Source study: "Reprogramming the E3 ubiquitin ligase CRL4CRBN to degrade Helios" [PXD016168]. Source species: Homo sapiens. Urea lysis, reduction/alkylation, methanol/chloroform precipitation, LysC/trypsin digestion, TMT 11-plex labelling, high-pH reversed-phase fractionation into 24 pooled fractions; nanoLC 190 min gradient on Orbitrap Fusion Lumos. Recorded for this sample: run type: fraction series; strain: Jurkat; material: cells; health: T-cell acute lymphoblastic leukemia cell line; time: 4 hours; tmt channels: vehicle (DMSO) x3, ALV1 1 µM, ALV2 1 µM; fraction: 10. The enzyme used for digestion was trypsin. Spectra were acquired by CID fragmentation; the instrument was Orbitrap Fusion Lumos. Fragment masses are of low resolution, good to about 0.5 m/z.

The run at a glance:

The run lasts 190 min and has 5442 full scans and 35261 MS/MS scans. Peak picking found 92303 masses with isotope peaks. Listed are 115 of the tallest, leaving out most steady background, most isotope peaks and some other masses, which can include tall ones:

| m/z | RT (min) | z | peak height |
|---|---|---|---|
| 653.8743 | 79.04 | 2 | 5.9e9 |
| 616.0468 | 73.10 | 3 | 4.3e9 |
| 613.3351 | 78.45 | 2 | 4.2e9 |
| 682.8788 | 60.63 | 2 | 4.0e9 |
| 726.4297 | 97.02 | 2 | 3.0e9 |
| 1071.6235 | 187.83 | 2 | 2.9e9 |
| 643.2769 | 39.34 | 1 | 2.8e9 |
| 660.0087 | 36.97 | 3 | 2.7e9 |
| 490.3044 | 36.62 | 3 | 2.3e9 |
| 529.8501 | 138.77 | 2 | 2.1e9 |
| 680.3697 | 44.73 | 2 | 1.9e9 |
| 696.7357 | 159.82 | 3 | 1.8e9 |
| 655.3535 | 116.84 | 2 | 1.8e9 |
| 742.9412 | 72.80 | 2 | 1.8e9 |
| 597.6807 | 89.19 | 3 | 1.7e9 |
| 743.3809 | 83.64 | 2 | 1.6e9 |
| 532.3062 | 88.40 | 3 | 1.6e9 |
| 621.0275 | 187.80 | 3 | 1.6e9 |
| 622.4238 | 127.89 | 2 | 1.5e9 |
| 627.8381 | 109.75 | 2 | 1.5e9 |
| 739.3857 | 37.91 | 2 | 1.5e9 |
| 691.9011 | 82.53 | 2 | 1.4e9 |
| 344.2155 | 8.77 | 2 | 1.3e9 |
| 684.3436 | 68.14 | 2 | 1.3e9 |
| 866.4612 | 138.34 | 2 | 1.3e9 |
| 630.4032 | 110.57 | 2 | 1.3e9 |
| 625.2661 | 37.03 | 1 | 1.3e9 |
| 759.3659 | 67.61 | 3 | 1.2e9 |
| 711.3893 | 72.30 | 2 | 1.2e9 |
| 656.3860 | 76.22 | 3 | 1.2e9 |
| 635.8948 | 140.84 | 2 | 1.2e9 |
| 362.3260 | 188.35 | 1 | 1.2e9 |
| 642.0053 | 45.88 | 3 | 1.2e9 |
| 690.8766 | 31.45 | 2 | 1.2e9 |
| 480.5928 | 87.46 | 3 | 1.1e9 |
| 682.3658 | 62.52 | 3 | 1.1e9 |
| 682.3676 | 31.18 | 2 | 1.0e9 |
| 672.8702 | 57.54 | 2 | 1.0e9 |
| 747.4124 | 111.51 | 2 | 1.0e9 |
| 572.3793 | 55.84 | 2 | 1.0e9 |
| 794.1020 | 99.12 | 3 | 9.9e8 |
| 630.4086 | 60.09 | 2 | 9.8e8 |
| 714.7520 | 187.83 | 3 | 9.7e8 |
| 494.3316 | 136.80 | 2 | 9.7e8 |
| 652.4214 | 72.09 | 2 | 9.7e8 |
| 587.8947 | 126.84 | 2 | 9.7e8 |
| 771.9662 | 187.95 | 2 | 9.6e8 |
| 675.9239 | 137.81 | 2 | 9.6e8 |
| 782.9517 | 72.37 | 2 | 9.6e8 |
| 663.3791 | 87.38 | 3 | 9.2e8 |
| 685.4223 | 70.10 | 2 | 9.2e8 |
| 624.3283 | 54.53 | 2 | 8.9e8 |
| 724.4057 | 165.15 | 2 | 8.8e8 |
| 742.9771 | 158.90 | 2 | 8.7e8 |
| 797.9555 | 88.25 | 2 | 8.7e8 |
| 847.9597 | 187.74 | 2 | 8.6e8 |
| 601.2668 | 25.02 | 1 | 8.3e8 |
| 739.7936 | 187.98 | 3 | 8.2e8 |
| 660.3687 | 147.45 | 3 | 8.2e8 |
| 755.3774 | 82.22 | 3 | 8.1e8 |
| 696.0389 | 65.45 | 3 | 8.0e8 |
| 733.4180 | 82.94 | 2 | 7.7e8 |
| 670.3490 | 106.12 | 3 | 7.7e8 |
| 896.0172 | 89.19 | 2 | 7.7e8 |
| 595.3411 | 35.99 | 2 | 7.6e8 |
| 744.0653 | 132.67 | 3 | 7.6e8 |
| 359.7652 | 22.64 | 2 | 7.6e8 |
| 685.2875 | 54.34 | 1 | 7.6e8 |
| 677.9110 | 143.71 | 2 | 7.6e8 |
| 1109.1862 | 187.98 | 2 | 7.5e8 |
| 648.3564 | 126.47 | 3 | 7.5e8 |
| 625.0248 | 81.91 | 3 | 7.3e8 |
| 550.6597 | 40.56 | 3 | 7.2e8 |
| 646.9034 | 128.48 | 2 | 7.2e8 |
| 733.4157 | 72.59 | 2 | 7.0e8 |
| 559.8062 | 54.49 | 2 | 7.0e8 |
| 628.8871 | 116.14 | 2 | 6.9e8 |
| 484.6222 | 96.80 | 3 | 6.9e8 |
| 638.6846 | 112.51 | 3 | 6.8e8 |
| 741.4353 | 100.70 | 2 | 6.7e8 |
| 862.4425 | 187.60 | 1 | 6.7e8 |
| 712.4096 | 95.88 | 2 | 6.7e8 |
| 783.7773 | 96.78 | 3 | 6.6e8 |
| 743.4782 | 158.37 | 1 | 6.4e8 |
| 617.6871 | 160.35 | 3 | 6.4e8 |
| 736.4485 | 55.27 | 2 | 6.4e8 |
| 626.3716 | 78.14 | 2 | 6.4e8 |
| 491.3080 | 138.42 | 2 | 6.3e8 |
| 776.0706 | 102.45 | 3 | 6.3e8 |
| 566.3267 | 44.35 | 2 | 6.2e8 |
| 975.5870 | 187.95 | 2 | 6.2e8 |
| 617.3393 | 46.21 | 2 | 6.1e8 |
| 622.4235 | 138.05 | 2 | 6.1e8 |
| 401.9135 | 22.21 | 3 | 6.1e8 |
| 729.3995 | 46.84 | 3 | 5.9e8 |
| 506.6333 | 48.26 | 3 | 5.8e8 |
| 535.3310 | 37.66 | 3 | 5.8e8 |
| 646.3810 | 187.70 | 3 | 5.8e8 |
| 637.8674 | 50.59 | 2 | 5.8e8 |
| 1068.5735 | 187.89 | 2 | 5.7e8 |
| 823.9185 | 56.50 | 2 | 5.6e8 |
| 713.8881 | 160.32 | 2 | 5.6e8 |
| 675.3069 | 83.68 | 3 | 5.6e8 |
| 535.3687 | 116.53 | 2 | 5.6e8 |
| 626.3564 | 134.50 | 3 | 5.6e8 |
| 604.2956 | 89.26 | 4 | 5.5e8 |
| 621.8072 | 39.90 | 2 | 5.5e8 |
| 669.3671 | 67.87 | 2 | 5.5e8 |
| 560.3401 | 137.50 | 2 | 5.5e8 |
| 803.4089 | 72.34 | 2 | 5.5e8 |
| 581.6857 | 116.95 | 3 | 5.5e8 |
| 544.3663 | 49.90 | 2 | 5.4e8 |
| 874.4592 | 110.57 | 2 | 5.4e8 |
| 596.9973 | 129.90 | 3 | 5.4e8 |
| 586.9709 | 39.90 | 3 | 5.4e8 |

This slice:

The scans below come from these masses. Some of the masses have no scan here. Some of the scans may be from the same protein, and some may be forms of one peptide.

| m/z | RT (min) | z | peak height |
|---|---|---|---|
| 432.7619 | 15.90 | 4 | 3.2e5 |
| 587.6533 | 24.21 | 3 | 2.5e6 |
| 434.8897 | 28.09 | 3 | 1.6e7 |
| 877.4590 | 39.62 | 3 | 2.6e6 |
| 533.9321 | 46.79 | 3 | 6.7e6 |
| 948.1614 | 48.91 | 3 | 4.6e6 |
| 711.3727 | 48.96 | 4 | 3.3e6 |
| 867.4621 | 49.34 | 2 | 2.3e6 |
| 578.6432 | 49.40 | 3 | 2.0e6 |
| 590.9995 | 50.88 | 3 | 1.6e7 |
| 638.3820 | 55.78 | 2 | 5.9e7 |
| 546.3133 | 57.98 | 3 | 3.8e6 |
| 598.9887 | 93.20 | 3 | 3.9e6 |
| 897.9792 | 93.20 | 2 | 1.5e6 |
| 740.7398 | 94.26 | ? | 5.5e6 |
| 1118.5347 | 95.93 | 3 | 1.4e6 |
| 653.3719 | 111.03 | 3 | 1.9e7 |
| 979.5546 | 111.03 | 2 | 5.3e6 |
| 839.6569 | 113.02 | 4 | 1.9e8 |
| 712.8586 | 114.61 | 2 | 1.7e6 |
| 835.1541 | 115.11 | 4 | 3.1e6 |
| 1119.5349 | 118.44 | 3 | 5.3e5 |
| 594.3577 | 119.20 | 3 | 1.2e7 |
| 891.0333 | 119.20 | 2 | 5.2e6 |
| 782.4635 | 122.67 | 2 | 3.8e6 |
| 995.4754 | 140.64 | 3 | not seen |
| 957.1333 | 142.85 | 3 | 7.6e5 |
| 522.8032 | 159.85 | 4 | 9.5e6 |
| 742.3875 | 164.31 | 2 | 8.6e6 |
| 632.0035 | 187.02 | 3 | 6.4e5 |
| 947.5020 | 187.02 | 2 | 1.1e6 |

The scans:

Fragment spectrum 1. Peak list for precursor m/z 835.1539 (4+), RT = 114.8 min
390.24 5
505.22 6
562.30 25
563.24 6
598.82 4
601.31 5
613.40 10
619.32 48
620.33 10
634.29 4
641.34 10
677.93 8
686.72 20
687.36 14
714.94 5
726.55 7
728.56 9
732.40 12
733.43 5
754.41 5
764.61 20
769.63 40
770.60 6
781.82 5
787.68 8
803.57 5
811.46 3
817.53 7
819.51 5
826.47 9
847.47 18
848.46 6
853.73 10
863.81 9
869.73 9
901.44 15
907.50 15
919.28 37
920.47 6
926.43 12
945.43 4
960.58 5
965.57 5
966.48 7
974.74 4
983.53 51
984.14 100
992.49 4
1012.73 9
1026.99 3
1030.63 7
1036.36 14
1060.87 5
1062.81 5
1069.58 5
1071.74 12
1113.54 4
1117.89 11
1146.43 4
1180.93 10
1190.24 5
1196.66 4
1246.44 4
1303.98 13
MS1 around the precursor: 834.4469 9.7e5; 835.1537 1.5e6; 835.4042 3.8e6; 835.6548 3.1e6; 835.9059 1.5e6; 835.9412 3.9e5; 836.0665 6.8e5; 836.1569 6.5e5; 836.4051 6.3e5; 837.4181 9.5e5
Assignment: (+229.16)-LQAALD(-18.01)DEEAGGRPAMEPGNGSLDLGGDSAGR (prob. 0.35); else (+229.16)-LQAALDD(-18.01)EEAGGRPAMEPGNGSLDLGGDSAGR (prob. 0.35); else (+229.16)-LQAALDDE(-18.01)EAGGRPAMEPGNGSLDLGGDSAGR (prob. 0.10); else (+229.16)-LQAALDDEE(-18.01)AGGRPAMEPGNGSLDLGGDSAGR (prob. 0.10)
The fragments leave the site open.
From: Heterogeneous nuclear ribonucleoprotein U (HNRNPU, Q00839)
Assignments under the best match:
  390.24 y4
  505.22 y5
  562.30 y6
  619.32 y7
  732.40 y8
  847.47 y9
  960.58 y10
  1036.36 y22++
  1071.74 y23++
  613.40 b4
  726.55 b5
  1196.66 b9
  769.63 b13++
  853.73 b15++
  919.28 b16++
  983.53 b17++
  1117.89 b20++
  1303.98 b24++
  601.31 y7-H2O
  563.24 y6 isotope
  620.33 y7 isotope
  733.43 y8 isotope
  848.46 y9 isotope

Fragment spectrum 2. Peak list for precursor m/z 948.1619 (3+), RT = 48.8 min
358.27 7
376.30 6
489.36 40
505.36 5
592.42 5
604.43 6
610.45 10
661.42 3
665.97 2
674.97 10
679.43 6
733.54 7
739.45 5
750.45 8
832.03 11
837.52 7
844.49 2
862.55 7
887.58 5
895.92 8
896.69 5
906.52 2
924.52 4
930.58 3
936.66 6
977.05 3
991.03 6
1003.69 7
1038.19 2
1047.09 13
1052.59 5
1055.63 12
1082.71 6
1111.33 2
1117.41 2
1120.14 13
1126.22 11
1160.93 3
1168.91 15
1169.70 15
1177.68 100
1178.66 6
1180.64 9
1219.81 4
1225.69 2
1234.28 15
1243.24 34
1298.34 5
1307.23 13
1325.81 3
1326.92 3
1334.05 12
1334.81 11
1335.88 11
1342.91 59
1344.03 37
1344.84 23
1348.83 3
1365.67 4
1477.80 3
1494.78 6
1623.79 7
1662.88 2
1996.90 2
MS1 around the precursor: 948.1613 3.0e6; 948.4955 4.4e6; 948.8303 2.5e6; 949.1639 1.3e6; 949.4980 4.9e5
Assignment: (+229.16)-QFSSASSQQGQEEK(+229.16)EEDLK(+229.16) (prob. 0.99)
From: Translation initiation factor eIF2B subunit gamma (EIF2B3, Q9NR50)
Assignments:
  376.30 y1
  489.36 y2
  604.43 y3
  733.54 y4
  862.55 y5
  1219.81 y6
  1348.83 y7
  1662.88 y10
  832.03 y10++
  895.92 y11++
  1003.69 y13++
  1082.71 y15++
  1126.22 y16++
  1169.70 y17++
  1243.24 y18++
  505.36 b2
  592.42 b3
  679.43 b4
  750.45 b5
  837.52 b6
  924.52 b7
  1052.59 b8
  1180.64 b9
  1365.67 b11
  1494.78 b12
  1623.79 b13
  991.03 b14++
  1055.63 b15++
  1120.14 b16++
  1177.68 b17++
  844.49 y5-H2O
  1038.19 y14-H2O++
  661.42 b4-H2O
  906.52 b7-H2O
  610.45 y6++ or b10-H2O++
  1234.28 b18++ or y18-H2O++

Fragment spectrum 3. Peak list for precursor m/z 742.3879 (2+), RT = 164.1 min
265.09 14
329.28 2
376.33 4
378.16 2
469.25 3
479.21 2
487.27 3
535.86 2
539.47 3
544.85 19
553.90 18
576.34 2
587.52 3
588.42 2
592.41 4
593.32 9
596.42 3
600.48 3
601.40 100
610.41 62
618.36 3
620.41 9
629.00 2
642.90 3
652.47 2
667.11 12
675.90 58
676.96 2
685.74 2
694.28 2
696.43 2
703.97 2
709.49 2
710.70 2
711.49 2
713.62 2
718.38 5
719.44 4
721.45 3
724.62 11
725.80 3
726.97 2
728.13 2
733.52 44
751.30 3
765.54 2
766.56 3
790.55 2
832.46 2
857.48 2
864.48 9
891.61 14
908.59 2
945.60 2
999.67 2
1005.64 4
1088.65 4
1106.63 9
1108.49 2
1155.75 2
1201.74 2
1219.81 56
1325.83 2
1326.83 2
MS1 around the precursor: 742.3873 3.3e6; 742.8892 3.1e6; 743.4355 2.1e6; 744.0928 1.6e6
Assignment: (+229.16)-YNILGTNTIMD (prob. 0.99)
From: Heterogeneous nuclear ribonucleoprotein U (HNRNPU, Q00839)
Assignments:
  265.09 y2
  378.16 y3
  593.32 y5
  751.30 y7
  864.48 y8
  620.41 b3
  790.55 b5
  891.61 b6
  1005.64 b7
  1106.63 b8
  1219.81 b9
  1088.65 b8-H2O
  1201.74 b9-H2O
  592.41 a3

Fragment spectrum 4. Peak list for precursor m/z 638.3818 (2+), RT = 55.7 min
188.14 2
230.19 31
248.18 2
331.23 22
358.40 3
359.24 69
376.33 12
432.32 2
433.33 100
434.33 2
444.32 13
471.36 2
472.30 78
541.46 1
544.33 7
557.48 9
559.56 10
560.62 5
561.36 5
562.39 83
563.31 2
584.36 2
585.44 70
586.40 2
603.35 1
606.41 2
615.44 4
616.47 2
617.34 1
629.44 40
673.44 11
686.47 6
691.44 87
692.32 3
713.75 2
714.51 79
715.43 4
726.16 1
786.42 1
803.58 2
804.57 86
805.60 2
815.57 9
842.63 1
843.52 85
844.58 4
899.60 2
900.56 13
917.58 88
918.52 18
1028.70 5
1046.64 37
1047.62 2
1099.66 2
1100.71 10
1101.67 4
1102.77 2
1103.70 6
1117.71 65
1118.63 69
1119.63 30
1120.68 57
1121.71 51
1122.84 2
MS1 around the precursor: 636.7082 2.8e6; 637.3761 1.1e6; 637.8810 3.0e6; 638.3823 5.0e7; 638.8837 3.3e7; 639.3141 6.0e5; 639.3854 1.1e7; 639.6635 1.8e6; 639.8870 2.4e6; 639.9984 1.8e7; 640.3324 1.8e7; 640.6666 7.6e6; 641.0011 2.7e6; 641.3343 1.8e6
Assignment: (+229.16)-ELLEEGK(+229.16) (prob. 0.99)
From: Leukocyte receptor cluster member 1 (LENG1, Q96BZ8)
Assignments:
  376.33 y1
  433.33 y2
  562.39 y3
  691.44 y4
  804.57 y5
  917.58 y6
  359.24 b1
  472.30 b2
  585.44 b3
  714.51 b4
  843.52 b5
  900.56 b6
  358.40 y1-H2O
  544.33 y3-H2O
  673.44 y4-H2O
  899.60 y6-H2O
  331.23 a1
  444.32 a2
  557.48 a3
  686.47 a4
  815.57 a5
  629.44 prec-H2O++
  434.33 y2 isotope
  563.31 y3 isotope
  586.40 b3 isotope
  692.32 y4 isotope
  715.43 b4 isotope
  805.60 y5 isotope
  844.58 b5 isotope
  918.52 y6 isotope

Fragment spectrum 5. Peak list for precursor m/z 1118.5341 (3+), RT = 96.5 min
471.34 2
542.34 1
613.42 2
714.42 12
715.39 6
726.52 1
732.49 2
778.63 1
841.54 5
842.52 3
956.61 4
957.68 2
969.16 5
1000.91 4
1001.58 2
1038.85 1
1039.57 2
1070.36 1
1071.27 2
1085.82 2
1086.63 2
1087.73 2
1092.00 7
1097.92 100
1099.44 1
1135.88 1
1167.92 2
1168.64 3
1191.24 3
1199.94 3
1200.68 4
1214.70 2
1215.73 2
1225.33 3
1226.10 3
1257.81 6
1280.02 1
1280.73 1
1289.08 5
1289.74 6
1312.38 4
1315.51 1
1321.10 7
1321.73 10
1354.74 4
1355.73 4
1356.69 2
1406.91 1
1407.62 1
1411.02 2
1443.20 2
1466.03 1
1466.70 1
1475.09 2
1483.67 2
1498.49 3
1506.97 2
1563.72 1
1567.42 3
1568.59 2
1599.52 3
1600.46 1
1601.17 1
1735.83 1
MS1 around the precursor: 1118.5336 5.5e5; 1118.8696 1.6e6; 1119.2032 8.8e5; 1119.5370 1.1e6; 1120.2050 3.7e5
Assignment: (+229.16)-LQAALDDEEAGGRPAM(+15.99)EPGNGSLDLGGD(-18.01)SAGR (prob. 0.20); else (+229.16)-LQAALDDEEAGGRPAM(+15.99)EPGNGSLDLGGDS(-18.01)AGR (prob. 0.10)
The fragments leave the site open.
From: Heterogeneous nuclear ribonucleoprotein U (HNRNPU, Q00839), if the peptide is right
Assignments under the best match:
  714.42 y8
  1086.63 y12
  1200.68 y13
  1354.74 y15
  841.54 b6
  956.61 b7
  1214.70 b9
  969.16 y20-H2O++
  715.39 y8 isotope
  957.68 b7 isotope
  1087.73 y12 isotope

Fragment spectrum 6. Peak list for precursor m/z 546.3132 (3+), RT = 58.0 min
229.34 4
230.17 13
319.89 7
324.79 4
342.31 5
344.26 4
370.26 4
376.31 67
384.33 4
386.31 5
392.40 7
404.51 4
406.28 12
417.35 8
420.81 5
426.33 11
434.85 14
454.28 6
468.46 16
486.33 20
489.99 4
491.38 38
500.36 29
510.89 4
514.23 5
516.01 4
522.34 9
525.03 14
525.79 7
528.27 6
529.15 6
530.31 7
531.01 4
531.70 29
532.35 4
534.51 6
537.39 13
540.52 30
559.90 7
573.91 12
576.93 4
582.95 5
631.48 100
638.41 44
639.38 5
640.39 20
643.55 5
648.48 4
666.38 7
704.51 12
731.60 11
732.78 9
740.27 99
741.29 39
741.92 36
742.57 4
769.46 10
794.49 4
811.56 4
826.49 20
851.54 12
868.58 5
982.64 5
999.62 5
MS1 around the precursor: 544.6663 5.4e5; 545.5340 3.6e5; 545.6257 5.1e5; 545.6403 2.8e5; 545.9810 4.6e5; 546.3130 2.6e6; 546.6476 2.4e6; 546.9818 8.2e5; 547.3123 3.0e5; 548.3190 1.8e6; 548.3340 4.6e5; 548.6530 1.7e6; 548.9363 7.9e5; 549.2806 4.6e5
Assignment: (+229.16)-RVPTQGMFDK(+229.16) (prob. 0.99)
From: Serine-rich coiled-coil domain-containing protein 2 (CCSER2, Q9H7U1)
Assignments:
  376.31 y1
  491.38 y2
  638.41 y3
  769.46 y4
  826.49 y5
  528.27 y7++
  576.93 y8++
  386.31 b1
  342.31 b4++
  811.56 b5
  406.28 b5++
  868.58 b6
  434.85 b6++
  999.62 b7
  500.36 b7++
  573.91 b8++
  631.48 b9++
  794.49 b5-NH3
  851.54 b6-NH3
  540.52 prec-H2O+++
  639.38 y3 isotope

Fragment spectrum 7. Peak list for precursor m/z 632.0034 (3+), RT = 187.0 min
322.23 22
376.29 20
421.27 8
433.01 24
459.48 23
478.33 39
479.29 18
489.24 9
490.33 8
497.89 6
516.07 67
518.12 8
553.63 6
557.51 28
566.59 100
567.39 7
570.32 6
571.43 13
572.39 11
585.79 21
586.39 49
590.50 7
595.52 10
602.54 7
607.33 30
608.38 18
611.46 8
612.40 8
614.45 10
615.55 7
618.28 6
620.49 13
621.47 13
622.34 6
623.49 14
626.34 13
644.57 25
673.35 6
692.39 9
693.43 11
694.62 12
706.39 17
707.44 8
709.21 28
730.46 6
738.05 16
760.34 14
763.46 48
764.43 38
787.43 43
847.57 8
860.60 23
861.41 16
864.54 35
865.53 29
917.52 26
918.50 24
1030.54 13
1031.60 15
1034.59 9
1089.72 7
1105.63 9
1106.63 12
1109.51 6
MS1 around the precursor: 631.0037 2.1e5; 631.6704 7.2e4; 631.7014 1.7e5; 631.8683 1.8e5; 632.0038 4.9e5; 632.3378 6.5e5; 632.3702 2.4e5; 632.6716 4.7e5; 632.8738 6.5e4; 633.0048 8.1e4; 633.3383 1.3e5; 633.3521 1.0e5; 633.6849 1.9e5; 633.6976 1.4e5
Assignment: (+229.16)-DIVDGMGITGVEGVFR (prob. 0.99)
From: Serine-protein kinase ATM (ATM, Q13315)
Assignments:
  322.23 y2
  421.27 y3
  478.33 y4
  607.33 y5
  706.39 y6
  763.46 y7
  864.54 y8
  433.01 y8++
  489.24 y9++
  1034.59 y10
  518.12 y10++
  917.52 b7
  1030.54 b8
  516.07 b8++
  566.59 b9++
  644.57 b11++
  709.21 b12++
  847.57 y8-NH3
  557.51 b9-H2O++ or b3
  860.60 b15++ or b6
  626.34 prec-H2O+++
  707.44 y6 isotope

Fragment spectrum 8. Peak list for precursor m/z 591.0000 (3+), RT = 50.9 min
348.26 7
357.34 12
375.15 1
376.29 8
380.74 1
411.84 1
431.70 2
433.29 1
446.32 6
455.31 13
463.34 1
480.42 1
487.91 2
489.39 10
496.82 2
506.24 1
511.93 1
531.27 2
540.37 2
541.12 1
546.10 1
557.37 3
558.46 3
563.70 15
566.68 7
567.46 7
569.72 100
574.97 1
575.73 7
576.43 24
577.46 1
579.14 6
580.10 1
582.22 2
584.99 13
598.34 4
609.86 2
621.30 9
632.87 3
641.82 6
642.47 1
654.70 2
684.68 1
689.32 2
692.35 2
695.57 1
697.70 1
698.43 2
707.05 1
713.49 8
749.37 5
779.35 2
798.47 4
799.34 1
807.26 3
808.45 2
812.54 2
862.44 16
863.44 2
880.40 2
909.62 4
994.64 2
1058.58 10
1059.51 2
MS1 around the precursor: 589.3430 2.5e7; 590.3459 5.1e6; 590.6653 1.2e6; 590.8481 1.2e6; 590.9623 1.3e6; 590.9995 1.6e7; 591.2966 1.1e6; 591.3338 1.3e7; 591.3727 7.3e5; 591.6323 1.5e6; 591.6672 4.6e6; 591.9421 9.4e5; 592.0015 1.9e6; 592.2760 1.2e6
Assignment: (+229.16)-EM(+15.99)DQLPVHSIK(+229.16) (prob. 0.99)
From: General transcription factor 3C polypeptide 4 (GTF3C4, Q9UKN8)
Assignments:
  376.29 y1
  489.39 y2
  576.43 y3
  713.49 y4
  357.34 y4++
  909.62 y6
  455.31 y6++
  621.30 b3
  749.37 b4
  862.44 b5
  1058.58 b7
  598.34 b8++
  641.82 b9++
  446.32 y6-H2O++
  584.99 prec-H2O+++
  577.46 y3 isotope
  863.44 b5 isotope
  1059.51 b7 isotope

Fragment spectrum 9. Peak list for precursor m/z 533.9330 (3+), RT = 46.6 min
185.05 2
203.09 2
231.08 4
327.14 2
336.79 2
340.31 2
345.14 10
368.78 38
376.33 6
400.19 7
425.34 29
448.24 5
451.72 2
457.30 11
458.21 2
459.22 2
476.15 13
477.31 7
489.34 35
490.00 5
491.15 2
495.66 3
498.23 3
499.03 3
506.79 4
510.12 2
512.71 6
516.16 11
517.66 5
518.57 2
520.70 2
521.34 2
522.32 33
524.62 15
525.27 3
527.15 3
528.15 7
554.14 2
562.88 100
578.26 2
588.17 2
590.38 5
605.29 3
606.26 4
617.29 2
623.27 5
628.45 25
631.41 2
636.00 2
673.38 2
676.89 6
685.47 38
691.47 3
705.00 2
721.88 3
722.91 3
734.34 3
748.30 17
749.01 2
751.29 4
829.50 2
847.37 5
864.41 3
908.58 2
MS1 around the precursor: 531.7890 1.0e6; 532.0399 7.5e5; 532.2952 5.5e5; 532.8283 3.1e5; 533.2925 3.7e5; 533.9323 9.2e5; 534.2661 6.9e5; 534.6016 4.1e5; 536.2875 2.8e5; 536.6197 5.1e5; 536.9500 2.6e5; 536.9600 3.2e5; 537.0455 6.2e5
Assignment: DDNMFQIGK(+229.16)M(+15.99)R (prob. 0.99)
From: Activated RNA polymerase II transcriptional coactivator p15 (SUB1, P53999)
Assignments:
  368.78 y4++
  425.34 y5++
  489.34 y6++
  562.88 y7++
  628.45 y8++
  685.47 y9++
  457.30 y9+++
  231.08 b2
  345.14 b3
  476.15 b4
  623.27 b5
  751.29 b6
  864.41 b7
  203.09 a2

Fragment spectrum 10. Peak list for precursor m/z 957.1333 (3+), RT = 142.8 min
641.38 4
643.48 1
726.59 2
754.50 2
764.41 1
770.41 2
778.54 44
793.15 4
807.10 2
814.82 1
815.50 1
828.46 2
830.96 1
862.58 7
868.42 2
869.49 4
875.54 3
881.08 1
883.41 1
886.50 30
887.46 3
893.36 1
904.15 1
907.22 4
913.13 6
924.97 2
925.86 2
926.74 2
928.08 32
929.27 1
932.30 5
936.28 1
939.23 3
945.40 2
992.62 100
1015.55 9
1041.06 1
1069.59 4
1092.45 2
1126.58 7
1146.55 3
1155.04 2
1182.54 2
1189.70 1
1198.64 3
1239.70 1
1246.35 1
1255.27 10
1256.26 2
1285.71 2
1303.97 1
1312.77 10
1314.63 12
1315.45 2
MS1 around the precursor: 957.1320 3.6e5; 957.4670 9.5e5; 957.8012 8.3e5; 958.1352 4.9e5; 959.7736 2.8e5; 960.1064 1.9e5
Assignment: (+229.16)-LQAALDDEEAGGRPAMEPGNGSLDLGG (prob. 0.99)
From: Heterogeneous nuclear ribonucleoprotein U (HNRNPU, Q00839)
Assignments:
  886.50 y10
  1015.55 y11
  1146.55 y12
  1314.63 y14
  793.15 y17++
  726.59 b5
  1285.71 b10
  778.54 b13++
  862.58 b15++
  928.08 b16++
  992.62 b17++
  1069.59 b19++
  1126.58 b20++
  1155.04 b21++
  1198.64 b22++
  1312.77 b24++
  869.49 y10-NH3
  1255.27 b23++ or y26-H2O++
  887.46 y10 isotope
  1315.45 y14 isotope

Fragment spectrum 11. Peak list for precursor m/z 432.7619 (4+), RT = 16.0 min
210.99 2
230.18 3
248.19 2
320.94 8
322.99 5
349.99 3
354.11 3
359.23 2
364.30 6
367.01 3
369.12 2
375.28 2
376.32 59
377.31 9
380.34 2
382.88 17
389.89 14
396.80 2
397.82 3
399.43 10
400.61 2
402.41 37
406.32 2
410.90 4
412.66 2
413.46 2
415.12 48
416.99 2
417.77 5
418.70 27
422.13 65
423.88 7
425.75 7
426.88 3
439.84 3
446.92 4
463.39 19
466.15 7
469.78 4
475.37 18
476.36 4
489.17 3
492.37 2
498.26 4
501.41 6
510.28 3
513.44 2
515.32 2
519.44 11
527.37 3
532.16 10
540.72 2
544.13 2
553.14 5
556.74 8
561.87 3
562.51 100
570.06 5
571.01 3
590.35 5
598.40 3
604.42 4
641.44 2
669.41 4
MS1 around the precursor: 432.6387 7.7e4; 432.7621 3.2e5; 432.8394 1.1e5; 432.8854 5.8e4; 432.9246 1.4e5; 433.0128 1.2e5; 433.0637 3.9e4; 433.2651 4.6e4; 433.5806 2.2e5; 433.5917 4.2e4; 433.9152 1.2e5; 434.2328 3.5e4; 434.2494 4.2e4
Assignment: (+229.16)-TK(+229.16)DPTHDVK(+229.16) (prob. 0.99)
From: Cytoskeleton-associated protein 2 (CKAP2, Q8WWK9)
Assignments:
  376.32 y1
  475.37 y2
  590.35 y3
  415.12 y5++
  463.39 y6++
  402.41 b3++
  418.70 b7+++
  377.31 y1 isotope
  476.36 y2 isotope

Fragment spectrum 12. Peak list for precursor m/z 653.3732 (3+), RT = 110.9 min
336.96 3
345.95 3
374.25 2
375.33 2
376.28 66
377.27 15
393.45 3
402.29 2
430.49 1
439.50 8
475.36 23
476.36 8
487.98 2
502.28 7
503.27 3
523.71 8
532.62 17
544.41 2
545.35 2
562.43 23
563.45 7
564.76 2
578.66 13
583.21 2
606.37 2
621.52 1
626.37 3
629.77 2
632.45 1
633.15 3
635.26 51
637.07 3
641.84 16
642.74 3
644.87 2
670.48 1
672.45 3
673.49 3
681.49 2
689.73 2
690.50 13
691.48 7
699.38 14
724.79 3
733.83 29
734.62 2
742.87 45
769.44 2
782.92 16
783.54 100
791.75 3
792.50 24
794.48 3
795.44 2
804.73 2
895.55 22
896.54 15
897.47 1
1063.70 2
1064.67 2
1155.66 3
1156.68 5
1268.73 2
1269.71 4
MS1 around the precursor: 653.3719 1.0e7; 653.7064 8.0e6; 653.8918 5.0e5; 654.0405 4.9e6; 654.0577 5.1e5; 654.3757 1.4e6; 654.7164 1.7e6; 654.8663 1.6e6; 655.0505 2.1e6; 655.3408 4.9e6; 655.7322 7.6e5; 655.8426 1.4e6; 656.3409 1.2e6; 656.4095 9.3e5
Assignment: (+229.16)-YNVSTTPYLQSVK(+229.16) (prob. 0.99)
From: Cytoskeleton-associated protein 2 (CKAP2, Q8WWK9)
Assignments:
  376.28 y1
  475.36 y2
  562.43 y3
  690.50 y4
  345.95 y4++
  1063.70 y7
  532.62 y7++
  783.54 y12++
  606.37 b3
  794.48 b5
  895.55 b6
  1155.66 b8
  578.66 b8++
  1268.73 b9
  635.26 b9++
  742.87 b11++
  544.41 y3-H2O
  672.45 y4-H2O
  439.50 b6-H2O++
  487.98 b7-H2O++
  782.92 b12-H2O++
  377.27 y1 isotope
  476.36 y2 isotope
  563.45 y3 isotope
  691.48 y4 isotope
  795.44 b5 isotope
  896.54 b6 isotope

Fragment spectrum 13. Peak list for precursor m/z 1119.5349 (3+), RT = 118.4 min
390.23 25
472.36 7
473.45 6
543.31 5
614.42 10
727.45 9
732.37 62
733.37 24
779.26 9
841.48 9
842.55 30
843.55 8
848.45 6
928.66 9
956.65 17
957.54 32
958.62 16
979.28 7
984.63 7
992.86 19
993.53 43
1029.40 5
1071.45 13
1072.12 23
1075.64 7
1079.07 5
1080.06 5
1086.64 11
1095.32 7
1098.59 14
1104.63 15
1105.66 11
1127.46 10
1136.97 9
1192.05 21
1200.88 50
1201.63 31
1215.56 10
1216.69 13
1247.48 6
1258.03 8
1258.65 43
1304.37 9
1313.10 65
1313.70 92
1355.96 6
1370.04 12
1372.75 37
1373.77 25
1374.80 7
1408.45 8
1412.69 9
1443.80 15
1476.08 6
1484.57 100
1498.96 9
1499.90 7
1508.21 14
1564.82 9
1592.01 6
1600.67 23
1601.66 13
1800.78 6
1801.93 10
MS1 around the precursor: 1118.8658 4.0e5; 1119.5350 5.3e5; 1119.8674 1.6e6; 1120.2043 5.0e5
Relative to scan 10, the neutral mass is about 487.20 Da heavier. The peaks in common include scan 10's b17++ and b24++. Shifted by that mass, divided by the ion's charge: scan 10's b20++ to 1370.04 (b25++ here).
Assignment: (+229.16)-LQ(+0.98)AALDDEEAGGRPAMEPGNGSLDLGGDSAGR (prob. 0.95)
From: Heterogeneous nuclear ribonucleoprotein U (HNRNPU, Q00839)
Assignments:
  390.23 y4
  732.37 y8
  1104.63 y12
  1372.75 y15
  1800.78 y19
  979.28 y20++
  1071.45 y23++
  1200.88 y25++
  1258.03 y26++
  472.36 b2
  543.31 b3
  614.42 b4
  727.45 b5
  842.55 b6
  957.54 b7
  1086.64 b8
  1215.56 b9
  779.26 b13++
  928.66 b16++
  992.86 b17++
  1313.10 b24++
  1370.04 b25++
  1484.57 b28++
  1592.01 b31++
  1201.63 y13-NH3
  1304.37 b24-H2O++
  733.37 y8 isotope
  958.62 b7 isotope
  1105.66 y12 isotope
  1373.77 y15 isotope

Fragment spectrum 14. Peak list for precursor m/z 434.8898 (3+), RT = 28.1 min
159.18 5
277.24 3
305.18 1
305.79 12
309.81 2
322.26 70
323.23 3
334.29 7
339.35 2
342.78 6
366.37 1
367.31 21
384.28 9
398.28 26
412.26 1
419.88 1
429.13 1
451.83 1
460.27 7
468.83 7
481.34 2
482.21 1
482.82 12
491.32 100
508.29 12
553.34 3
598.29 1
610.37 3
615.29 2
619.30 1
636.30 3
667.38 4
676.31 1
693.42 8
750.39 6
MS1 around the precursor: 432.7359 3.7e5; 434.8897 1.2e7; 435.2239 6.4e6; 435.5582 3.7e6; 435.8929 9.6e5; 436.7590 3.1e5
Assignment: (+229.16)-HWGGQADFR (prob. 0.99)
From: Integrator complex assembly factor BRAT1 (BRAT1, Q6PJG6)
Assignments:
  322.26 y2
  508.29 y4
  636.30 y5
  693.42 y6
  750.39 y7
  468.83 y8++
  367.31 b1
  553.34 b2
  277.24 b2++
  610.37 b3
  305.79 b3++
  667.38 b4
  334.29 b4++
  398.28 b5++
  491.32 b7++
  309.81 y5-H2O++
  159.18 imm. W

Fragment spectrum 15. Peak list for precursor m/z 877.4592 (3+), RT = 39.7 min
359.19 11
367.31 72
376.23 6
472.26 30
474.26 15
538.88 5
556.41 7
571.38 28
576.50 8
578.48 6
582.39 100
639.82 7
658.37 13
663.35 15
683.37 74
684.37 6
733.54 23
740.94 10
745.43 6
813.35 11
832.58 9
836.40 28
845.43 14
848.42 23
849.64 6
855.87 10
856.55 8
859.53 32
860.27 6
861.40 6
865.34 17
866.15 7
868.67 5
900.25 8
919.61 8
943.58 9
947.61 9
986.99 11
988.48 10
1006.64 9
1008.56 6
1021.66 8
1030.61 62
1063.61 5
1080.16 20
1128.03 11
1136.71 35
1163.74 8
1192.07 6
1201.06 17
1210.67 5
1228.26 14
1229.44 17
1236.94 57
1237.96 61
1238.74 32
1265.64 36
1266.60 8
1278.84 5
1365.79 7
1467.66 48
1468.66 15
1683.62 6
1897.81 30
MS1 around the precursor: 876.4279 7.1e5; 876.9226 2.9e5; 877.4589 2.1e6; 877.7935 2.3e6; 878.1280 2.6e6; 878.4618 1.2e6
Assignment: (+229.16)-ELVSSSSSGSDSDSEVDK(+229.16)K(+229.16) (prob. 0.99)
From: Activated RNA polymerase II transcriptional coactivator p15 (SUB1, P53999)
Assignments:
  376.23 y1
  733.54 y2
  367.31 y2++
  848.42 y3
  947.61 y4
  474.26 y4++
  538.88 y5++
  1163.74 y6
  582.39 y6++
  1278.84 y7
  639.82 y7++
  1365.79 y8
  683.37 y8++
  740.94 y9++
  813.35 y11++
  856.55 y12++
  900.25 y13++
  943.58 y14++
  986.99 y15++
  1030.61 y16++
  1080.16 y17++
  1136.71 y18++
  359.19 b1
  472.26 b2
  571.38 b3
  658.37 b4
  745.43 b5
  832.58 b6
  919.61 b7
  1006.64 b8
  1063.61 b9
  1265.64 b11
  1467.66 b13
  1683.62 b15
  1897.81 b17
  1021.66 y16-H2O++
  988.48 b8-H2O
  1266.60 b11 isotope
  1468.66 b13 isotope

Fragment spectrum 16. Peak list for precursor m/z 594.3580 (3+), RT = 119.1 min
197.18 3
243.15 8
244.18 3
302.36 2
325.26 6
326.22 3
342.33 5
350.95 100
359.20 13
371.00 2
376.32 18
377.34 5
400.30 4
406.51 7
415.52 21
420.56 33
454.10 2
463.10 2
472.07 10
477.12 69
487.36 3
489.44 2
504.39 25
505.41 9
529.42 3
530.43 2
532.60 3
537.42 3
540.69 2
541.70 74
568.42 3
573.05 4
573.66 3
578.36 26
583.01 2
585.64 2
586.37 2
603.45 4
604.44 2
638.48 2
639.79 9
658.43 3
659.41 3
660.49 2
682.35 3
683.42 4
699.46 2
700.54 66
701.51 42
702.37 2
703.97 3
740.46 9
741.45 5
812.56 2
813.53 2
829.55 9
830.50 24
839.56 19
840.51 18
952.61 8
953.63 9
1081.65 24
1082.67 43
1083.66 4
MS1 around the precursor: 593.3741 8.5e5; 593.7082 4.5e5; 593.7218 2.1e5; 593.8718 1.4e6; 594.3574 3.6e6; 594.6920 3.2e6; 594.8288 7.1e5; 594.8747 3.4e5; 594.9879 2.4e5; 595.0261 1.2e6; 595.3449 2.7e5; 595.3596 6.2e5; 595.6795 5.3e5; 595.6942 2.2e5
Assignment: (+229.16)-GLPAGDVLEPVQK(+229.16) (prob. 0.99)
From: Polypeptide N-acetylgalactosaminyltransferase 1 (GALNT1, Q10472)
Assignments:
  376.32 y1
  504.39 y2
  603.45 y3
  302.36 y3++
  700.54 y4
  350.95 y4++
  829.55 y5
  415.52 y5++
  472.07 y6++
  400.30 b2
  568.42 b4
  740.46 b6
  839.56 b7
  420.56 b7++
  952.61 b8
  477.12 b8++
  1081.65 b9
  541.70 b9++
  639.79 b11++
  359.20 y1-NH3
  487.36 y2-NH3
  812.56 y5-NH3
  377.34 y1 isotope
  505.41 y2 isotope
  741.45 b6 isotope

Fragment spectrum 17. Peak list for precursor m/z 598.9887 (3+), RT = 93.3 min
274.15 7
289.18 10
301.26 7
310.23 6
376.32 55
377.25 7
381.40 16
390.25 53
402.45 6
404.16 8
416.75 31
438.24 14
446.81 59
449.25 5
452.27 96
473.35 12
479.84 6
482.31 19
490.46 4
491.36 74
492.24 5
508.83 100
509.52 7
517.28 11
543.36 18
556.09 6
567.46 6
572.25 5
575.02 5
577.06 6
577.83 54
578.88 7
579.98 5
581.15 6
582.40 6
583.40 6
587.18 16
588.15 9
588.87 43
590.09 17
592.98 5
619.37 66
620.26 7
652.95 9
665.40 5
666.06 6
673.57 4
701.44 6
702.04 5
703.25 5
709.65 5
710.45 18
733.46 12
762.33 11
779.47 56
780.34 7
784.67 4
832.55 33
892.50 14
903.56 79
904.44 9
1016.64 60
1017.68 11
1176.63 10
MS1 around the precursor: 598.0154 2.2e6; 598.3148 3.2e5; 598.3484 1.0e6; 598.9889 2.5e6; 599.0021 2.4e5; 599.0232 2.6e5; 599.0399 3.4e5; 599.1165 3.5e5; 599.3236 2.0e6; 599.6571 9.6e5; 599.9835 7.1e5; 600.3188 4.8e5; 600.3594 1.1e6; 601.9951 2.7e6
Assignment: (+229.16)-C(+57.02)LTEVALC(+57.02)QDK(+229.16) (prob. 0.99)
From: Serine-protein kinase ATM (ATM, Q13315)
Assignments:
  376.32 y1
  491.36 y2
  619.37 y3
  310.23 y3++
  779.47 y4
  892.50 y5
  446.81 y5++
  482.31 y6++
  390.25 b1
  733.46 b4
  832.55 b5
  416.75 b5++
  903.56 b6
  452.27 b6++
  1016.64 b7
  508.83 b7++
  1176.63 b8
  588.87 b8++
  652.95 b9++
  710.45 b10++
  762.33 y4-NH3
  701.44 b10-H2O++
  473.35 y2-H2O or y6-H2O++
  377.25 y1 isotope
  492.24 y2 isotope
  620.26 y3 isotope
  780.34 y4 isotope
  904.44 b6 isotope
  1017.68 b7 isotope

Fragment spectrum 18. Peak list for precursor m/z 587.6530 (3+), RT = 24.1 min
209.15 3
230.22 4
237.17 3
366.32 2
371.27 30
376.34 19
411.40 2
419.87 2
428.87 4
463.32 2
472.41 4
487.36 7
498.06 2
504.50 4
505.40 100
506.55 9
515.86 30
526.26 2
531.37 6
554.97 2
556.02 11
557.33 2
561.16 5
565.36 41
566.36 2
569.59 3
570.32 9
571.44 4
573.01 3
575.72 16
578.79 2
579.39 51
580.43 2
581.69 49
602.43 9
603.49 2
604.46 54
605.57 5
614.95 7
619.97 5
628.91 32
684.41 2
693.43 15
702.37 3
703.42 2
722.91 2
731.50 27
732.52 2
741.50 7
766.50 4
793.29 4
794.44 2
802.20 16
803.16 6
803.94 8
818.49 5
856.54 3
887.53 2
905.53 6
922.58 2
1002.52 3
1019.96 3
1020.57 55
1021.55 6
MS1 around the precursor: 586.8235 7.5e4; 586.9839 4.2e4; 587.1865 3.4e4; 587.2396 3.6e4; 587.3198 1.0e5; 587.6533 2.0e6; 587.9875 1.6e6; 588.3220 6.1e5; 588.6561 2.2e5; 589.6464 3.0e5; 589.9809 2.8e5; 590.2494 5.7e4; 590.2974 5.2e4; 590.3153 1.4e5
Assignment: (+229.16)-STLAESSDHVEK(+229.16) (prob. 0.99)
From: Integrator complex assembly factor BRAT1 (BRAT1, Q6PJG6)
Assignments:
  376.34 y1
  505.40 y2
  604.46 y3
  741.50 y4
  371.27 y4++
  856.54 y5
  428.87 y5++
  472.41 y6++
  515.86 y7++
  722.91 y11++
  531.37 b3
  602.43 b4
  731.50 b5
  818.49 b6
  905.53 b7
  1020.57 b8
  579.39 b9++
  628.91 b10++
  693.43 b11++
  487.36 y2-H2O
  887.53 b7-H2O
  1002.52 b8-H2O
  570.32 b9-H2O++
  581.69 prec-H2O+++
  506.55 y2 isotope
  603.49 b4 isotope
  605.57 y3 isotope
  732.52 b5 isotope
  1021.55 b8 isotope

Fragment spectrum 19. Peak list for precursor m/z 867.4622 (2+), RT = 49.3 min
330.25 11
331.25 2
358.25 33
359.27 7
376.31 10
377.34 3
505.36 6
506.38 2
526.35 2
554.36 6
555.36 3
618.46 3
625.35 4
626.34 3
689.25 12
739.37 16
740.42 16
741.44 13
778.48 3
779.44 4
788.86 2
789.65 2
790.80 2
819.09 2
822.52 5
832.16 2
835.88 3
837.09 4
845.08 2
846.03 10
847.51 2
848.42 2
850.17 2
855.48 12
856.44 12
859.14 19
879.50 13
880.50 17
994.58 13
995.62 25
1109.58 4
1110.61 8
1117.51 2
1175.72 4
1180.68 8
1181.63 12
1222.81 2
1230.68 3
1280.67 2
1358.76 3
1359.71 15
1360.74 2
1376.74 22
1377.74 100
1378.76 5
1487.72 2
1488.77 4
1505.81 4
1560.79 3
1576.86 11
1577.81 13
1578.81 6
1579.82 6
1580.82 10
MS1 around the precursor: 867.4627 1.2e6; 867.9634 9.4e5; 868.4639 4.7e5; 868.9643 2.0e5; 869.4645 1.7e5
Assignment: (+229.16)-QPVADDTC(+57.02)LEK(+229.16) (prob. 0.99)
From: Integrator complex assembly factor BRAT1 (BRAT1, Q6PJG6)
Assignments:
  376.31 y1
  505.36 y2
  618.46 y3
  778.48 y4
  879.50 y5
  994.58 y6
  1109.58 y7
  1180.68 y8
  1376.74 y10
  689.25 y10++
  358.25 b1
  554.36 b3
  625.35 b4
  855.48 b6
  1359.71 y10-NH3
  330.25 a1
  526.35 a3
  377.34 y1 isotope
  506.38 y2 isotope
  1360.74 y10-NH3 isotope

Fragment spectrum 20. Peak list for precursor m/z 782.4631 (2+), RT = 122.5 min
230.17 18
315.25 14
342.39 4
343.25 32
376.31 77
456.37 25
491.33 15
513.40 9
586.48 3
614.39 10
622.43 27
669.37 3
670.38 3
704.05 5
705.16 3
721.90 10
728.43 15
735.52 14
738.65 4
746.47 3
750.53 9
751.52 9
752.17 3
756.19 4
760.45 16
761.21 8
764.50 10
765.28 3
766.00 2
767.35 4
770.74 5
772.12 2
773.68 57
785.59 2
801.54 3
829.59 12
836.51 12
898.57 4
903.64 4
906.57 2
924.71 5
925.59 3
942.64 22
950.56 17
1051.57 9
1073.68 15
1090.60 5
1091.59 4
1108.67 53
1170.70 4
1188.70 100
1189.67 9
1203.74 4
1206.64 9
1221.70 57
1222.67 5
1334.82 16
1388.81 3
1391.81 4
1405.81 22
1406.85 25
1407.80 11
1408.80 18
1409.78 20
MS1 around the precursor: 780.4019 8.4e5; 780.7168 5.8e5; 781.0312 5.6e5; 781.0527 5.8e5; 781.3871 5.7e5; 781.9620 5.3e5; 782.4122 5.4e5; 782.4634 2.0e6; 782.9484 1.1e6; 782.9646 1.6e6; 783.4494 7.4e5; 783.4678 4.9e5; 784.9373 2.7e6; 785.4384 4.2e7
Assignment: (+229.16)-ILGTNTIMDK(+229.16) (prob. 0.99)
From: Heterogeneous nuclear ribonucleoprotein U (HNRNPU, Q00839)
Assignments:
  376.31 y1
  491.33 y2
  622.43 y3
  735.52 y4
  836.51 y5
  950.56 y6
  1051.57 y7
  1108.67 y8
  1221.70 y9
  343.25 b1
  456.37 b2
  513.40 b3
  614.39 b4
  728.43 b5
  829.59 b6
  942.64 b7
  1073.68 b8
  1188.70 b9
  1090.60 y8-H2O
  1203.74 y9-H2O
  924.71 b7-H2O
  1170.70 b9-H2O
  315.25 a1
  586.48 a4
  801.54 a6
  773.68 prec-H2O++
  1189.67 b9 isotope
  1222.67 y9 isotope

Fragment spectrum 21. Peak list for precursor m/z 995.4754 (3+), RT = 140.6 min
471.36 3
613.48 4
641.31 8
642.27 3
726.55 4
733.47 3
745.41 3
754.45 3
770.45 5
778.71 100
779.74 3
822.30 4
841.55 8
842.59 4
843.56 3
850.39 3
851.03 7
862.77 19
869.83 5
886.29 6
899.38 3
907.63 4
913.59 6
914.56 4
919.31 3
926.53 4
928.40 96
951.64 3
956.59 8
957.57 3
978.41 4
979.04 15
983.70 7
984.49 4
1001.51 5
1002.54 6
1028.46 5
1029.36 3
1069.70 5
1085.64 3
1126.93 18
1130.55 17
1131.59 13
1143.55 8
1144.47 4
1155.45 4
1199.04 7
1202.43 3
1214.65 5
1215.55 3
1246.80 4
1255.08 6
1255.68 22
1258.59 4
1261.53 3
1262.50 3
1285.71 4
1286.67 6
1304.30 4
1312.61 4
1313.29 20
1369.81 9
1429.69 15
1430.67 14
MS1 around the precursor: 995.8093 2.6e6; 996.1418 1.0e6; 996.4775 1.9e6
Relative to scan 10, the neutral mass is about 115.03 Da heavier. The peaks in common include that scan's b5, b10, b13++, b15++, b16++, b19++ and b20++. Shifted by that mass, divided by the ion's charge: scan 10's y10 to 1001.51 (y11 here), y11 to 1130.55 (y12 here), y12 to 1261.53 (y13 here), y14 to 1429.69 (y15 here), y17++ to 850.39 (y18++ here).
Assignment: (+229.16)-LQAALDDEEAGGRPAMEPGNGSLDLGGD (prob. 0.99)
From: Heterogeneous nuclear ribonucleoprotein U (HNRNPU, Q00839)
Assignments:
  733.47 y8
  1001.51 y11
  1130.55 y12
  1261.53 y13
  1429.69 y15
  850.39 y18++
  471.36 b2
  613.48 b4
  726.55 b5
  841.55 b6
  956.59 b7
  1085.64 b8
  1214.65 b9
  1285.71 b10
  778.71 b13++
  862.77 b15++
  928.40 b16++
  1069.70 b19++
  1126.93 b20++
  842.59 b6 isotope
  957.57 b7 isotope
  1131.59 y12 isotope
  1215.55 b9 isotope
  1262.50 y13 isotope
  1430.67 y15 isotope

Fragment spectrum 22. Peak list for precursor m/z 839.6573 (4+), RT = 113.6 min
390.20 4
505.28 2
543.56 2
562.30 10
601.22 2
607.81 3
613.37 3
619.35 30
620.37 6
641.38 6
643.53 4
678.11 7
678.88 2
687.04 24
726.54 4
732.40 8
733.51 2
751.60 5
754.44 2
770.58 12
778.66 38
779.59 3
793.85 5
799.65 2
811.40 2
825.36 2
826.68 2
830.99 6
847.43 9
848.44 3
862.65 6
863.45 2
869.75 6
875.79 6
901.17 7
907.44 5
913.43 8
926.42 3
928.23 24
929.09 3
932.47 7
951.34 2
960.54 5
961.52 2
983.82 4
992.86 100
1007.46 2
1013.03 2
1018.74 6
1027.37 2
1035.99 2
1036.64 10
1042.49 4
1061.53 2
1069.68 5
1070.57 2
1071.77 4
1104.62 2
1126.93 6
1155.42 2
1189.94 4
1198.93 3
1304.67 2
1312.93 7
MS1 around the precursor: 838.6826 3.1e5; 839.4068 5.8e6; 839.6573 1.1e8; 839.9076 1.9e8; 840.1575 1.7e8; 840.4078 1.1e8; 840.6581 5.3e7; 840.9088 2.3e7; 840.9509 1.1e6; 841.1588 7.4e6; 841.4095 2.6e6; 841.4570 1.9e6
Compared with scan 13, this peptide measures about 0.98 Da lighter. Recurring here: that scan's b16++, b17++, y4, y8 and y23++.
Assignment: (+229.16)-LQAALDDEEAGGRPAMEPGNGSLDLGGDSAGR (prob. 0.99)
From: Heterogeneous nuclear ribonucleoprotein U (HNRNPU, Q00839)
Assignments:
  390.20 y4
  505.28 y5
  562.30 y6
  619.35 y7
  732.40 y8
  847.43 y9
  960.54 y10
  687.04 y15++
  751.60 y16++
  901.17 y19++
  1007.46 y21++
  1035.99 y22++
  1071.77 y23++
  613.37 b4
  726.54 b5
  778.66 b13++
  928.23 b16++
  992.86 b17++
  1069.68 b19++
  620.37 y7 isotope
  733.51 y8 isotope
  848.44 y9 isotope
  961.52 y10 isotope

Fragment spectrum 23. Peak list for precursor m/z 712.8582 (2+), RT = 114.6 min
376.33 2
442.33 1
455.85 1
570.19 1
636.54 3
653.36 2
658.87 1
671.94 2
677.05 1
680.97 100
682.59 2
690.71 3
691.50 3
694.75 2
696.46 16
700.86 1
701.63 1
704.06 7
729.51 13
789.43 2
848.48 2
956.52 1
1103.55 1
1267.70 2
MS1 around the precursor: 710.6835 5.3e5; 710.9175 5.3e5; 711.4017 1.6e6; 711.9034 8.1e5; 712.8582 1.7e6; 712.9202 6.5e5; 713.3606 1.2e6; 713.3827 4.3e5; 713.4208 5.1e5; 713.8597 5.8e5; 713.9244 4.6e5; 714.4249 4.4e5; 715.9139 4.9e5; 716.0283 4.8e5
Assignment: (+229.16)-TFTETFFM(+15.99)R (prob. 0.90)
From: Rab GTPase-activating protein 1-like (RABGAP1L, Q5R372)
Assignments:
  956.52 b6
  1103.55 b7
  691.50 b4-NH3
  704.06 prec-H2O++

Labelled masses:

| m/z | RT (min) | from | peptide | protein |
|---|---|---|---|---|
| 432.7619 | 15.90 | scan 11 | (+229.16)-TK(+229.16)DPTHDVK(+229.16) | CKAP2 |
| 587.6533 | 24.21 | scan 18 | (+229.16)-STLAESSDHVEK(+229.16) | BRAT1 |
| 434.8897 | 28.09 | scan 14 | (+229.16)-HWGGQADFR | BRAT1 |
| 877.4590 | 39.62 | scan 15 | (+229.16)-ELVSSSSSGSDSDSEVDK(+229.16)K(+229.16) | SUB1 |
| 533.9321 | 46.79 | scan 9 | DDNMFQIGK(+229.16)M(+15.99)R | SUB1 |
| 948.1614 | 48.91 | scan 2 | (+229.16)-QFSSASSQQGQEEK(+229.16)EEDLK(+229.16) | EIF2B3 |
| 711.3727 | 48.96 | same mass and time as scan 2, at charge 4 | (+229.16)-QFSSASSQQGQEEK(+229.16)EEDLK(+229.16) | EIF2B3 |
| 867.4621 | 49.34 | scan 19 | (+229.16)-QPVADDTC(+57.02)LEK(+229.16) | BRAT1 |
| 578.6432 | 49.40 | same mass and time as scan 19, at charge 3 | (+229.16)-QPVADDTC(+57.02)LEK(+229.16) | BRAT1 |
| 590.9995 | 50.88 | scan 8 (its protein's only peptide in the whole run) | (+229.16)-EM(+15.99)DQLPVHSIK(+229.16) | GTF3C4 (rests on one peptide) |
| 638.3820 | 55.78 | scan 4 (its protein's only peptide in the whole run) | (+229.16)-ELLEEGK(+229.16) | LENG1 (rests on one peptide) |
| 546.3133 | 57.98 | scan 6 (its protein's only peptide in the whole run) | (+229.16)-RVPTQGMFDK(+229.16) | CCSER2 (rests on one peptide) |
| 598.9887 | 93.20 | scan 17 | (+229.16)-C(+57.02)LTEVALC(+57.02)QDK(+229.16) | ATM |
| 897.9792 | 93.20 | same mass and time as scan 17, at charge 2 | (+229.16)-C(+57.02)LTEVALC(+57.02)QDK(+229.16) | ATM |
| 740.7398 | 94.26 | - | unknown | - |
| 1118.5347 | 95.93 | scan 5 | (+229.16)-LQAALDDEEAGGRPAM(+15.99)EPGNGSLDLGGD(-18.01)SAGR (only a guess) | HNRNPU, if the peptide is right |
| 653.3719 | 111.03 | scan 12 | (+229.16)-YNVSTTPYLQSVK(+229.16) | CKAP2 |
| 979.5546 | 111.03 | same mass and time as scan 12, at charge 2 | (+229.16)-YNVSTTPYLQSVK(+229.16) | CKAP2 |
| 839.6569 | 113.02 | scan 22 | (+229.16)-LQAALDDEEAGGRPAMEPGNGSLDLGGDSAGR | HNRNPU |
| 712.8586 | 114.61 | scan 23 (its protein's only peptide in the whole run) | (+229.16)-TFTETFFM(+15.99)R | RABGAP1L (rests on one peptide) |
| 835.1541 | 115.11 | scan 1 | (+229.16)-LQAALD(-18.01)DEEAGGRPAMEPGNGSLDLGGDSAGR (site uncertain) | HNRNPU |
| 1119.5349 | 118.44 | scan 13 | (+229.16)-LQ(+0.98)AALDDEEAGGRPAMEPGNGSLDLGGDSAGR | HNRNPU |
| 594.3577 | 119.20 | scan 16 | (+229.16)-GLPAGDVLEPVQK(+229.16) | GALNT1 |
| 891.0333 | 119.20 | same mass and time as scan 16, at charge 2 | (+229.16)-GLPAGDVLEPVQK(+229.16) | GALNT1 |
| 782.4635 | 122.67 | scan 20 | (+229.16)-ILGTNTIMDK(+229.16) | HNRNPU |
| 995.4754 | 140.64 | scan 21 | (+229.16)-LQAALDDEEAGGRPAMEPGNGSLDLGGD | HNRNPU |
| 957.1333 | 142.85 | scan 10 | (+229.16)-LQAALDDEEAGGRPAMEPGNGSLDLGG | HNRNPU |
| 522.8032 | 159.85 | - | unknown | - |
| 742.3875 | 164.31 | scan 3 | (+229.16)-YNILGTNTIMD | HNRNPU |
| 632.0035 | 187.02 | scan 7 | (+229.16)-DIVDGMGITGVEGVFR | ATM |
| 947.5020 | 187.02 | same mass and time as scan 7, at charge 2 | (+229.16)-DIVDGMGITGVEGVFR | ATM |

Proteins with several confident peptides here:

- Scans 1, 3, 10, 13, 20, 21 and 22: 5 peptides of Heterogeneous nuclear ribonucleoprotein U (HNRNPU, Q00839). These scans cover residues 38-69 and 525-536 of its 825 residues. Scan 5 may belong here too.
- Scans 7 and 17: 2 peptides of Serine-protein kinase ATM (ATM, Q13315). These scans cover residues 458-468 and 2913-2928 of its 3056 residues.
- Scans 9 and 15: 2 peptides of Activated RNA polymerase II transcriptional coactivator p15 (SUB1, P53999). These scans cover residues 6-24 and 60-70 of its 127 residues.
- Scans 11 and 12: 2 peptides of Cytoskeleton-associated protein 2 (CKAP2, Q8WWK9). These scans cover residues 570-578 and 592-604 of its 683 residues.
- Scans 14, 18 and 19: 3 peptides of Integrator complex assembly factor BRAT1 (BRAT1, Q6PJG6). These scans cover residues 21-31, 530-538 and 786-797 of its 821 residues.